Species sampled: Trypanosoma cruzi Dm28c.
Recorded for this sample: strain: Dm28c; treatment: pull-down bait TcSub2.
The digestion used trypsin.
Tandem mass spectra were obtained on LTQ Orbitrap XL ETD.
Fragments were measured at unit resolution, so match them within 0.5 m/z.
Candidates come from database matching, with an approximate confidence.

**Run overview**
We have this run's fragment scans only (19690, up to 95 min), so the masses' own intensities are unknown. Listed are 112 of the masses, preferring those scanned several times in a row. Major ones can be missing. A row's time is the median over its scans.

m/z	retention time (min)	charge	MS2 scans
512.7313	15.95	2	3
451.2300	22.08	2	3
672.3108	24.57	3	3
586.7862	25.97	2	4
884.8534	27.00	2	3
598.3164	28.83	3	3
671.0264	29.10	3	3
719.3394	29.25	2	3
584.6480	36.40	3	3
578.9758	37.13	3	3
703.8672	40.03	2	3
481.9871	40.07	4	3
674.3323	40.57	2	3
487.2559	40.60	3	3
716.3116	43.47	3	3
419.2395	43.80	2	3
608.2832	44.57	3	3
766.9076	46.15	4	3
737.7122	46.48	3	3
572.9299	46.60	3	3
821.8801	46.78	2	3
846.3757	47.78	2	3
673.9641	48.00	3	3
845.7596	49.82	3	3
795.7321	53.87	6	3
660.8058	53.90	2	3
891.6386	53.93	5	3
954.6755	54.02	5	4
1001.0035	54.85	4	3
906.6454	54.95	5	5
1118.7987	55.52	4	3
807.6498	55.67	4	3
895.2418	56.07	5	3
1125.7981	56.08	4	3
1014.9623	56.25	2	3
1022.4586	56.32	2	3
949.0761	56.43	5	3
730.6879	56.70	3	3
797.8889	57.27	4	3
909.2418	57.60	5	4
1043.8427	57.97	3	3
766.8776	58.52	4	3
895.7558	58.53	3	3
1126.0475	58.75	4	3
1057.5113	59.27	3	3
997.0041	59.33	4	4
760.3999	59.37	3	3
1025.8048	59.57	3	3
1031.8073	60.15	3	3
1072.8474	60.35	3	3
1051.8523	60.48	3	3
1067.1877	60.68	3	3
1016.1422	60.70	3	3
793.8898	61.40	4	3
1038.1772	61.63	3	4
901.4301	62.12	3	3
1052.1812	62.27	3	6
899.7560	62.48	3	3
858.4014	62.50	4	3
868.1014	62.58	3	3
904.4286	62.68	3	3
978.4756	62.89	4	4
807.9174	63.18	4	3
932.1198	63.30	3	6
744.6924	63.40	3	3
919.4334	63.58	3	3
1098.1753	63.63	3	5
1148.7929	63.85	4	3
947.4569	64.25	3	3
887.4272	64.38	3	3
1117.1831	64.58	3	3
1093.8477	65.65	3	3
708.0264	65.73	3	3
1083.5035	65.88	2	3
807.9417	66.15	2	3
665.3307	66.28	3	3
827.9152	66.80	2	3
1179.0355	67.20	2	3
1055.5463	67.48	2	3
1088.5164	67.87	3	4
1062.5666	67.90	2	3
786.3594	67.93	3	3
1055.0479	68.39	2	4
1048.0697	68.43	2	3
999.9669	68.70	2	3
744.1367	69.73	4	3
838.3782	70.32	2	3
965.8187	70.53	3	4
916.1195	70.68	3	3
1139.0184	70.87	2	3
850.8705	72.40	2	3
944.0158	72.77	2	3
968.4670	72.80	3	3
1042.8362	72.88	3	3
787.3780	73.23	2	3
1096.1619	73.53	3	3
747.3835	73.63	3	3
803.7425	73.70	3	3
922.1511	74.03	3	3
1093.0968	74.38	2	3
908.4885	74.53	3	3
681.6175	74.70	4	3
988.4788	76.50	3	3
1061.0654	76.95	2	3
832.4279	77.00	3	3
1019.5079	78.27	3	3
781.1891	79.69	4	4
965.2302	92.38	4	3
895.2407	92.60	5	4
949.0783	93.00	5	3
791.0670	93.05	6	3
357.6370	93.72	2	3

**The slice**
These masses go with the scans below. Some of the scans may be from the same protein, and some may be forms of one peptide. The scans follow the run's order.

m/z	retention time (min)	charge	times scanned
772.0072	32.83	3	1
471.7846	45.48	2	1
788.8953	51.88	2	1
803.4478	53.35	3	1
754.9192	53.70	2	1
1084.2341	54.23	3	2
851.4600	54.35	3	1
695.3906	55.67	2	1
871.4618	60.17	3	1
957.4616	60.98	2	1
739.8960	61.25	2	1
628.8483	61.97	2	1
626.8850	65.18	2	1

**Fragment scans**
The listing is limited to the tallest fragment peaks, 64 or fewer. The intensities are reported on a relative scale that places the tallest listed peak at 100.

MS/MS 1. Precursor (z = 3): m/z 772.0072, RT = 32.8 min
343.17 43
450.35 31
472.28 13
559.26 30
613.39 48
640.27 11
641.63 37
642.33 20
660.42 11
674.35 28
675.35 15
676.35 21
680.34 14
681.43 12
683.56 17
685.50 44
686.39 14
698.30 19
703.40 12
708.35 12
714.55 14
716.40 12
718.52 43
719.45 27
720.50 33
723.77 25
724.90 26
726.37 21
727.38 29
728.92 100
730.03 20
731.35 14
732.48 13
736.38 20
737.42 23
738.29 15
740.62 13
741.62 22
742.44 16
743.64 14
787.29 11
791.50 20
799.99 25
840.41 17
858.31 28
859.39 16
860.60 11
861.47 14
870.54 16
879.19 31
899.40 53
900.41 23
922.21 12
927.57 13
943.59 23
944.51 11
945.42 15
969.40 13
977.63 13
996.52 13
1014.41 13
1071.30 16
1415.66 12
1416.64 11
Peptide: EVAEEGTAASSGPDNPQDSEPAR
Est. probability: 99%
Other contenders: -
From: Splicing factor Cactin C-terminal domain-containing protein (TCDM_09512, V5APW4)
Marked peaks: 728.92 [y(14)^2+], 899.40 [y(8)], 613.39 [y(11)^2+], 685.50 [y(13)^2+], 343.17 [y(3)], 641.63 [y(12)^2+], 879.19 [y(18)^2+], 450.35 [y(8)^2+], 559.26 [y(5)], 674.35 [y(6)], 858.31 [b(9)], 799.99 [y(16)^2+], 900.41 [y(8) iso1], 943.59 [y(19)^2+], 698.30 [b(7)-18], 840.41 [b(9)-18], 859.39 [b(9) iso1], 945.42 [b(10)], 675.35 [y(6) iso1], 472.28 [y(4)], 1014.41 [b(11)-18], 708.35 [b(15)^2+], 1415.66 [b(15)], 716.40 [b(7)], 922.21 [b(19)^2+], 1416.64 [b(15) iso1], 787.29 [b(8)]

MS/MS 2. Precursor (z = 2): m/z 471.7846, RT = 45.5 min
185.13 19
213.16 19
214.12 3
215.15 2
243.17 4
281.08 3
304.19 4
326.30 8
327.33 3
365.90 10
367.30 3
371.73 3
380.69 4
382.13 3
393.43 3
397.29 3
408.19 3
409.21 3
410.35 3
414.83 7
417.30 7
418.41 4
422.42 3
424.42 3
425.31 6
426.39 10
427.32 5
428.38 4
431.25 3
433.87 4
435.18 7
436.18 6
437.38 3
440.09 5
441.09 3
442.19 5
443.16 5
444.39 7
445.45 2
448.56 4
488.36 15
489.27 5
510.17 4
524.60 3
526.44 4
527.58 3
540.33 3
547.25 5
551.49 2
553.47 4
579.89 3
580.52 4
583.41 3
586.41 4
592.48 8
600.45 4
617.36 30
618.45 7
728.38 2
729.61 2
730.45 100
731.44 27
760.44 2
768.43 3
Peptide: VILEAIER
Est. probability: 99%
Other contenders: -
From: Splicing factor Cactin C-terminal domain-containing protein (TCDM_09512, V5APW4)
Marked peaks: 730.45 [y(6)], 617.36 [y(5)], 731.44 [y(6) iso1], 213.16 [b(2)], 185.13 [a(2)], 488.36 [y(4)], 365.90 [y(6)^2+], 326.30 [b(3)], 417.30 [y(3)], 618.45 [y(5) iso1], 489.27 [y(4) iso1], 304.19 [y(2)], 526.44 [b(5)], 768.43 [b(7)]

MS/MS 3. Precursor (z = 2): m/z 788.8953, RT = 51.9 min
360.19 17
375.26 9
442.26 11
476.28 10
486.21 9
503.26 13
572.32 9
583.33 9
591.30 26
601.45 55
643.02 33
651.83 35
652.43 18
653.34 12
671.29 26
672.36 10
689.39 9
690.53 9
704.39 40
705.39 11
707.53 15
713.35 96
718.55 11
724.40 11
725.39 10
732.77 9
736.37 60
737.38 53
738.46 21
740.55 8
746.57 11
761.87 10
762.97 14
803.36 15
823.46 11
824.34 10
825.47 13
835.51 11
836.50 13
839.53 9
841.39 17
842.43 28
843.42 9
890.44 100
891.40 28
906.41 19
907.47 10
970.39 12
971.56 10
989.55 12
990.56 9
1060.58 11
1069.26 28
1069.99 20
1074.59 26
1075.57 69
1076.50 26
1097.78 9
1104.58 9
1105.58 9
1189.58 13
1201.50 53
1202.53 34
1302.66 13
Peptide: SPGFNPAAVPYTPMK
Est. probability: 90%
Other contenders: -
From: LsmAD domain-containing protein (TCDM_03319, V5DKQ2)
Marked peaks: 736.37 [y(6)], 1074.59 [y(10)], 671.29 [b(7)], 906.41 [y(8)], 841.39 [b(9)], 503.26 [b(5)], 835.51 [y(7)], 823.46 [b(9)-18], 724.40 [b(8)-18], 672.36 [b(7) iso1], 907.47 [y(8) iso1], 476.28 [y(4)], 375.26 [y(3)], 572.32 [a(6)], 486.21 [b(5)-17]

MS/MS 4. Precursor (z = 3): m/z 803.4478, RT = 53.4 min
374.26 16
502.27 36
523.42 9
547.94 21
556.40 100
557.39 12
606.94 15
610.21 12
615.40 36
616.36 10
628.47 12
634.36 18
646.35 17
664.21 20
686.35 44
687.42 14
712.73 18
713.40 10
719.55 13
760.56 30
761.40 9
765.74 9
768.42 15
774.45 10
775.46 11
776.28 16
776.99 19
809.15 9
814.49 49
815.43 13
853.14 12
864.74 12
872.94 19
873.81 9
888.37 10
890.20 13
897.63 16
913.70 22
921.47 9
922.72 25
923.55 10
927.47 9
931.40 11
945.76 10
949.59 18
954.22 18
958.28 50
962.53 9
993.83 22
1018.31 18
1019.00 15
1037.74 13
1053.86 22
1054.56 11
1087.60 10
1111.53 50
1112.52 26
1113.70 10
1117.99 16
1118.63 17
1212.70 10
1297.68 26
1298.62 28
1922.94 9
Peptide: FSTSAAVKPPPLTPSLQALQAQR
Est. probability: 99%
Other contenders: -
From: Splicing factor Cactin C-terminal domain-containing protein (TCDM_09512, V5APW4)
Marked peaks: 556.40 [y(10)^2+], 1111.53 [y(10)], 958.28 [y(18)^2+], 814.49 [y(7)], 686.35 [y(6)], 615.40 [y(5)], 502.27 [y(4)], 760.56 [y(14)^2+], 1297.68 [b(13)], 1112.52 [y(10) iso1], 922.72 [y(17)^2+], 993.83 [y(19)^2+], 913.70 [y(17)-18^2+], 1053.86 [b(21)^2+], 664.21 [b(7)], 872.94 [y(16)^2+], 1018.31 [b(20)^2+], 954.22 [b(19)^2+], 646.35 [b(7)-18], 897.63 [b(18)^2+], 374.26 [y(3)], 1117.99 [b(22)^2+], 606.94 [y(11)^2+], 687.42 [y(6) iso1], 815.43 [y(7) iso1], 853.14 [b(17)-18^2+], 775.46 [b(8)-17], 616.36 [y(5) iso1], 1087.60 [y(21)^2+], 774.45 [b(8)-18], 1212.70 [y(11)], 809.15 [y(15)^2+], 927.47 [y(8)]

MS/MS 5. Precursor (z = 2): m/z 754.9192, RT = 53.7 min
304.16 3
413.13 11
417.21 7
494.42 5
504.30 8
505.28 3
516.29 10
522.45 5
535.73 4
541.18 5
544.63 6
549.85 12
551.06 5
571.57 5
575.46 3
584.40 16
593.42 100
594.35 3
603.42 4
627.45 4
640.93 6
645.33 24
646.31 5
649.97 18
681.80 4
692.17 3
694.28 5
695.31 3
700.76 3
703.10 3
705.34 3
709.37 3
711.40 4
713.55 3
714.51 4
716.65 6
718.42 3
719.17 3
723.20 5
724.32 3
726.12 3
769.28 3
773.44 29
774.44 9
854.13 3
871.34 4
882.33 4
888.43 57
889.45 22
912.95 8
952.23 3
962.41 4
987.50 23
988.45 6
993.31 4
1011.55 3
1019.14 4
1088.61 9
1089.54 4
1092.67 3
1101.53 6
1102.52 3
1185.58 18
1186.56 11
Peptide: [-17.0265]-QVLPTVDKEVIER
Est. probability: 99%
Other contenders: -
From: Polyadenylate-binding protein (TCDM_01672, V5BYR2)
Marked peaks: 593.42 [y(10)^2+], 888.43 [y(7)], 773.44 [y(6)], 645.33 [y(5)], 987.50 [y(8)], 889.45 [y(7) iso1], 649.97 [y(11)^2+], 1185.58 [y(10)], 584.40 [y(10)-18^2+], 1186.56 [y(10) iso1], 516.29 [y(4)], 1088.61 [y(9)], 774.44 [y(6) iso1], 504.30 [b(5)-18], 417.21 [y(3)], 988.45 [y(8) iso1], 646.31 [y(5) iso1], 1089.54 [y(9) iso1], 718.42 [b(7)-18], 304.16 [y(2)], 1092.67 [b(10)]

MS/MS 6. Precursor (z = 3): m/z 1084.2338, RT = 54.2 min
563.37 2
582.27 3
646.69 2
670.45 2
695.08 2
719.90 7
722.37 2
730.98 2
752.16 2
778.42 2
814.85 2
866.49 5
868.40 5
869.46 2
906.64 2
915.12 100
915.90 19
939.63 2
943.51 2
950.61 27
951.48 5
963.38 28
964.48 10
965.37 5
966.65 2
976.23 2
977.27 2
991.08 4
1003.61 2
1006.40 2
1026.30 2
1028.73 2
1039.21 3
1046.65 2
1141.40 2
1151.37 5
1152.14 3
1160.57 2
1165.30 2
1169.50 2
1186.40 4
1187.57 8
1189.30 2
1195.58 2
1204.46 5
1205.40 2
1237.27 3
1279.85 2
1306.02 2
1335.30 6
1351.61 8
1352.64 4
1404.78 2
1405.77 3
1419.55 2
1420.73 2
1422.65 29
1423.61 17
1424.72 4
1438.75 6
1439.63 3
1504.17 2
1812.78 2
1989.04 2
Peptide: VEPQQPVTANTSVAPPPVPTVDSAPTPTPEVK
Est. probability: 90%
Other contenders: -
From: LsmAD domain-containing protein (TCDM_03319, V5DKQ2)
Marked peaks: 915.12 [y(18)^2+], 1422.65 [b(14)], 950.61 [y(19)^2+], 1423.61 [b(14) iso1], 1351.61 [b(13)], 719.90 [y(14)^2+], 1335.30 [y(27)^2+], 866.49 [y(17)^2+], 868.40 [y(8)], 991.08 [y(20)-18^2+], 1352.64 [b(13) iso1], 582.27 [b(5)], 1237.27 [y(25)^2+], 1812.78 [b(18)], 869.46 [y(8) iso1], 670.45 [y(6)], 778.42 [b(7)]

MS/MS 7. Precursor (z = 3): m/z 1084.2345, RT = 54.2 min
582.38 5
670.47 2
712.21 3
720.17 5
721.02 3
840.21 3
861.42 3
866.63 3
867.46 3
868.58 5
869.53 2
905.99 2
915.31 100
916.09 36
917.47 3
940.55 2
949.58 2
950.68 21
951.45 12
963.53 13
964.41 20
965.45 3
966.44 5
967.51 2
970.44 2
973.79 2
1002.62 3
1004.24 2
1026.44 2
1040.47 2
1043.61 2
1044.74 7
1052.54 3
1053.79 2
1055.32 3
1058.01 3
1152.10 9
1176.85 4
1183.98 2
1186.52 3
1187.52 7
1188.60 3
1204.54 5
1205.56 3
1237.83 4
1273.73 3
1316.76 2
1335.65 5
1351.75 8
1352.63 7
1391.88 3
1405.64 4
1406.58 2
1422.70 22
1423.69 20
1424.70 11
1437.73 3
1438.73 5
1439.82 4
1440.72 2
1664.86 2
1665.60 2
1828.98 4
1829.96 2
The same precursor as scan 6 and at about the same time. Shared peaks include that scan's b(5), b(13), b(14), y(6), y(8), y(17)^2+ and y(18)^2+.
Peptide: VEPQQPVTANTSVAPPPVPTVDSAPTPTPEVK
Est. probability: 90%
Other contenders: -
From: LsmAD domain-containing protein (TCDM_03319, V5DKQ2)
Marked peaks: 915.31 [y(18)^2+], 1422.70 [b(14)], 950.68 [y(19)^2+ or b(9)], 1423.69 [b(14) iso1], 1351.75 [b(13)], 1352.63 [b(13) iso1], 868.58 [y(8)], 582.38 [b(5)], 1828.98 [y(18)], 861.42 [b(8)-18], 866.63 [y(17)^2+], 1043.61 [y(21)^2+], 869.53 [y(8) iso1], 670.47 [y(6)], 1829.96 [y(18) iso1]

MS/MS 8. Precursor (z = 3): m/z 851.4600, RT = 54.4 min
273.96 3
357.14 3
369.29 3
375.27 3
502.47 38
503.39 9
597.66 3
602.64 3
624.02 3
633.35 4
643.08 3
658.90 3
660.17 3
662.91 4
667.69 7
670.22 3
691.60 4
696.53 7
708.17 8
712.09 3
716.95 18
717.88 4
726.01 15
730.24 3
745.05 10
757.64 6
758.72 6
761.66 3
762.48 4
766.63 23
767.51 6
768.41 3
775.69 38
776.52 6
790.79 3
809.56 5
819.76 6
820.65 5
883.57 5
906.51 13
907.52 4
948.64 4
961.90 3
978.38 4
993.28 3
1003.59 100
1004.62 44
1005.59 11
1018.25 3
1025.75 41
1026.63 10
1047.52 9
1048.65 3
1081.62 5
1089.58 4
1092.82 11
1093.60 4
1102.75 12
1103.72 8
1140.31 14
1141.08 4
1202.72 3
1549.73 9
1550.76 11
Peptide: C[+57.0215]LTQPAASIHNASVVPPLEVVPPR
Est. probability: 99%
Other contenders: -
From: Uncharacterized protein (Tc00.1047053507105.50, Q4DAL7)
Marked peaks: 1003.59 [y(9)], 1004.62 [y(9) iso1], 1025.75 [y(20)^2+], 775.69 [b(15)^2+], 502.47 [y(9)^2+], 766.63 [b(15)-18^2+], 716.95 [b(14)-18^2+], 726.01 [b(14)^2+], 1140.31 [y(22)^2+], 906.51 [y(8)], 1102.75 [y(10)], 1092.82 [b(21)^2+], 1549.73 [b(15)], 1103.72 [y(10) iso1], 696.53 [y(6)], 809.56 [y(7)], 907.52 [y(8) iso1], 1089.58 [y(21)^2+], 369.29 [y(3)], 375.27 [b(3)], 357.14 [b(3)-18]

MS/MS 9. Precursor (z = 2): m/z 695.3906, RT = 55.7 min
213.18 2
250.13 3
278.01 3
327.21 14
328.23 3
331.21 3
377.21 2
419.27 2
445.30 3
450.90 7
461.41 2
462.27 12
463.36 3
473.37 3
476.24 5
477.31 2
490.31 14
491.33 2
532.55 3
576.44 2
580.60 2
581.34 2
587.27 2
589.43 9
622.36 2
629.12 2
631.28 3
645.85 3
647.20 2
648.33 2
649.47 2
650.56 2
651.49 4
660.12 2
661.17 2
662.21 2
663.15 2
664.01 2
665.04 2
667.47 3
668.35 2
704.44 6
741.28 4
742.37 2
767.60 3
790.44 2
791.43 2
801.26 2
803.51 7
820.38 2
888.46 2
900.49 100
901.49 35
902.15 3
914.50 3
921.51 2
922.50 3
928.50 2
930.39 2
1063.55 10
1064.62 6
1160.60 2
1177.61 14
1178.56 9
Peptide: VINYPVDLSTIR
Est. probability: 99%
Other contenders: -
From: Bromo domain-containing protein (TCDM_14496, V5BPW0)
Marked peaks: 900.49 [y(8)], 901.49 [y(8) iso1], 490.31 [b(4)], 1177.61 [y(10)], 327.21 [b(3)], 462.27 [a(4)], 1063.55 [y(9)], 589.43 [y(5) or y(10)^2+], 1178.56 [y(10) iso1], 450.90 [y(8)^2+], 803.51 [y(7)], 1064.62 [y(9) iso1], 704.44 [y(6)], 476.24 [y(4)], 645.85 [y(11)^2+], 473.37 [b(4)-17], 914.50 [b(8)], 491.33 [b(4) iso1], 477.31 [y(4) iso1], 213.18 [b(2)]

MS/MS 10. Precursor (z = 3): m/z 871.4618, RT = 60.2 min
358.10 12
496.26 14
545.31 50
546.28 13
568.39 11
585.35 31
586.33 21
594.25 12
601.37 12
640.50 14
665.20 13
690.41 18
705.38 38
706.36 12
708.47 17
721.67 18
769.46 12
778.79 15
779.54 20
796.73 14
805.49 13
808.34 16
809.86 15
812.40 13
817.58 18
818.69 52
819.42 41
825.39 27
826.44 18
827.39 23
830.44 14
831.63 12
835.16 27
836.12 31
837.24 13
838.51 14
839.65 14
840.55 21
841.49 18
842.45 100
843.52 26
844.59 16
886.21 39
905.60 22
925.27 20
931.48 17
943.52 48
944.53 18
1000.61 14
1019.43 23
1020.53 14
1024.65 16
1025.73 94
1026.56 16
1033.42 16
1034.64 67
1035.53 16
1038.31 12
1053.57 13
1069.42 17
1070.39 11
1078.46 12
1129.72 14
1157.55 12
Peptide: [+42.0106]-MLAVNKPMAATQEEITPTVPVTTK
Est. probability: 90%
Other contenders: -
From: Polyadenylate-binding protein (TCDM_01672, V5BYR2)
Marked peaks: 842.45 [y(8)], 1025.73 [b(19)-18^2+], 1034.64 [b(19)^2+], 545.31 [y(5)], 943.52 [y(9)], 886.21 [b(16)^2+], 705.38 [b(13)-18^2+], 944.53 [y(9) iso1], 1069.42 [b(10)], 778.79 [b(14)^2+], 546.28 [y(5) iso1], 1078.46 [y(20)^2+], 358.10 [b(3)], 1070.39 [b(10) iso1]

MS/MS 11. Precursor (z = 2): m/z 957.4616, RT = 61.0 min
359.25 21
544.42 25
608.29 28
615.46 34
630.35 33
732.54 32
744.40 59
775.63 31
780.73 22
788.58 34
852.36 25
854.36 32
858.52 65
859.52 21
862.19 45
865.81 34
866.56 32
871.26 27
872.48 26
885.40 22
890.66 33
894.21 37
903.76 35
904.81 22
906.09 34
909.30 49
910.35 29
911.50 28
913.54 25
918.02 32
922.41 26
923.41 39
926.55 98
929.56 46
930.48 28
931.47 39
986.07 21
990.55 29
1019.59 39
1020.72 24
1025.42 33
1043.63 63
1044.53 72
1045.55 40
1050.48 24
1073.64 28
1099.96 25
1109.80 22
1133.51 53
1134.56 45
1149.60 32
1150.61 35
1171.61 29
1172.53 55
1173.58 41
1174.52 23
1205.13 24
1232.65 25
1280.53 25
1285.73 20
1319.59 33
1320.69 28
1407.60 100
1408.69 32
Peptide: GFGFVSFENADQANAALR
Est. probability: 99%
Other contenders: -
From: Polyadenylate-binding protein (TCDM_01672, V5BYR2)
Marked peaks: 858.52 [y(8)], 1043.63 [y(10)], 1172.53 [y(11)], 929.56 [y(9)], 1173.58 [y(11) iso1], 615.46 [y(6)], 1319.59 [y(12)], 1171.61 [b(11)], 1320.69 [y(12) iso1], 930.48 [y(9) iso1], 544.42 [y(5)], 859.52 [y(8) iso1], 359.25 [y(3)]

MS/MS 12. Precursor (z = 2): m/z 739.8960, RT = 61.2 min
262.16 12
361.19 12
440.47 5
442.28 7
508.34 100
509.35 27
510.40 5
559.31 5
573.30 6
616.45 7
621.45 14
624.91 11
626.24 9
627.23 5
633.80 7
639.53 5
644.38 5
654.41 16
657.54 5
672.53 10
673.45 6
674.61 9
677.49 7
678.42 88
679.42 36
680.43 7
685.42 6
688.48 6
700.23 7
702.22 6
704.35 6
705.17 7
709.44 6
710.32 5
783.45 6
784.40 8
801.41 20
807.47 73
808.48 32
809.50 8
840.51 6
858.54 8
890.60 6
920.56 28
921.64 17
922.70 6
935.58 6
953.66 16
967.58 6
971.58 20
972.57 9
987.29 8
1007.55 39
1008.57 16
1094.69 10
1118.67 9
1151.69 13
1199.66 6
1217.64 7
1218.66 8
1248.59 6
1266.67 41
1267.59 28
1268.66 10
Peptide: LVDGSSLEGIFVSR
Est. probability: 99%
Other contenders: -
From: LsmAD domain-containing protein (TCDM_03319, V5DKQ2)
Marked peaks: 508.34 [y(4)], 678.42 [y(6)], 807.47 [y(7)], 1266.67 [y(12)], 1007.55 [y(9)], 679.42 [y(6) iso1], 808.48 [y(7) iso1], 920.56 [y(8)], 1267.59 [y(12) iso1], 509.35 [y(4) iso1], 801.41 [b(8)], 971.58 [b(10)], 921.64 [y(8) iso1], 1008.57 [y(9) iso1], 654.41 [b(7)-18], 621.45 [y(5)], 1151.69 [y(11)], 361.19 [y(3)], 262.16 [y(2)], 624.91 [y(12)-18^2+], 1094.69 [y(10)], 672.53 [b(7)], 674.61 [y(13)-18^2+], 1118.67 [b(11)], 972.57 [b(10) iso1], 858.54 [b(9)], 784.40 [b(8)-17], 633.80 [y(12)^2+], 1217.64 [b(12)], 1199.66 [b(12)-18], 840.51 [b(9)-18], 783.45 [b(8)-18], 1248.59 [y(12)-18], 644.38 [a(7)], 559.31 [b(6)]

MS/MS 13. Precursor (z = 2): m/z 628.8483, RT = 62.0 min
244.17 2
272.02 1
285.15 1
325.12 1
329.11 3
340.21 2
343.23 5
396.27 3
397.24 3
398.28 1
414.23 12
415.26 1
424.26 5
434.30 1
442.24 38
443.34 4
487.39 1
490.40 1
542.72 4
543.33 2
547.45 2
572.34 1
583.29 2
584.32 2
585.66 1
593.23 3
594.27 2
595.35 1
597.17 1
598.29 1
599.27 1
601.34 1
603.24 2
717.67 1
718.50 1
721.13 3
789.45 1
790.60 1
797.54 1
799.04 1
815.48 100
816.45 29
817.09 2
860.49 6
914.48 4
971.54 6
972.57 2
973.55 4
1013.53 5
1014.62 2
Peptide: GDIGVPLDFVPK
Est. probability: 99%
Other contenders: -
From: Splicing factor Cactin C-terminal domain-containing protein (TCDM_09512, V5APW4)
Marked peaks: 815.48 [y(7)], 442.24 [b(5)], 816.45 [y(7) iso1], 414.23 [a(5)], 971.54 [y(9)], 1013.53 [b(10)], 424.26 [b(5)-18], 443.34 [b(5) iso1], 244.17 [y(2)], 1014.62 [b(10) iso1], 972.57 [y(9) iso1]

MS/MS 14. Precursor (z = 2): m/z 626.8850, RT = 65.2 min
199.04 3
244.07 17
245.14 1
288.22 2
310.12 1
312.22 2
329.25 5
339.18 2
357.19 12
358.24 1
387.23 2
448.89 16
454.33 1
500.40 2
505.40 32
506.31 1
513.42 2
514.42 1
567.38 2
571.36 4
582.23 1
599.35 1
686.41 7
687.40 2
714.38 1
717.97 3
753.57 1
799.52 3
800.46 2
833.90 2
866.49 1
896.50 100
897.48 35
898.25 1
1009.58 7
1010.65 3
Peptide: SGVLPIDALVIR
Est. probability: 99%
Other contenders: -
From: Splicing factor Cactin C-terminal domain-containing protein (TCDM_09512, V5APW4)
Marked peaks: 896.50 [y(8)], 897.48 [y(8) iso1], 505.40 [y(9)^2+], 244.07 [b(3)], 448.89 [y(8)^2+], 357.19 [b(4)], 1009.58 [y(9)], 686.41 [y(6)], 329.25 [a(4)], 571.36 [y(5)], 799.52 [y(7)], 1010.65 [y(9) iso1], 387.23 [y(3)], 500.40 [y(4)], 567.38 [b(6)], 288.22 [y(2)], 687.40 [y(6) iso1], 800.46 [y(7) iso1], 866.49 [b(9)], 358.24 [b(4) iso1]

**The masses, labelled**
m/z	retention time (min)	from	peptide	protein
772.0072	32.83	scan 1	EVAEEGTAASSGPDNPQDSEPAR	Splicing factor Cactin C-terminal domain-containing protein (V5APW4)
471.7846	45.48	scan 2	VILEAIER	Splicing factor Cactin C-terminal domain-containing protein (V5APW4)
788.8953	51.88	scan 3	SPGFNPAAVPYTPMK	LsmAD domain-containing protein (V5DKQ2)
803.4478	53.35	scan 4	FSTSAAVKPPPLTPSLQALQAQR	Splicing factor Cactin C-terminal domain-containing protein (V5APW4)
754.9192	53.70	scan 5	[-17.0265]-QVLPTVDKEVIER	Polyadenylate-binding protein (V5BYR2)
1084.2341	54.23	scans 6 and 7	VEPQQPVTANTSVAPPPVPTVDSAPTPTPEVK	LsmAD domain-containing protein (V5DKQ2)
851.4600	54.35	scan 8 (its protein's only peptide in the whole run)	C[+57.0215]LTQPAASIHNASVVPPLEVVPPR	Uncharacterized protein (Q4DAL7) (rests on one peptide)
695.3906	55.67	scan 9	VINYPVDLSTIR	Bromo domain-containing protein (V5BPW0)
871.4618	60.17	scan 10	[+42.0106]-MLAVNKPMAATQEEITPTVPVTTK	Polyadenylate-binding protein (V5BYR2)
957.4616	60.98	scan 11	GFGFVSFENADQANAALR	Polyadenylate-binding protein (V5BYR2)
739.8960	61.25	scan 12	LVDGSSLEGIFVSR	LsmAD domain-containing protein (V5DKQ2)
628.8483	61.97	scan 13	GDIGVPLDFVPK	Splicing factor Cactin C-terminal domain-containing protein (V5APW4)
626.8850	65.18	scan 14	SGVLPIDALVIR	Splicing factor Cactin C-terminal domain-containing protein (V5APW4)

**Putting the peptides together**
- Scans 1, 2, 4, 13 and 14: 5 peptides of Splicing factor Cactin C-terminal domain-containing protein (TCDM_09512, V5APW4). These scans cover residues 35-46, 69-76, 243-265, 316-338 and 356-367 of its 549 residues.
- Scans 3, 6, 7 and 12: 3 peptides of LsmAD domain-containing protein (TCDM_03319, V5DKQ2). These scans cover residues 28-41, 290-304 and 474-505 of its 551 residues.
- Scans 5, 10 and 11: 3 peptides of Polyadenylate-binding protein (TCDM_01672, V5BYR2). These scans cover residues 1-24, 218-230 and 353-370 of its 566 residues.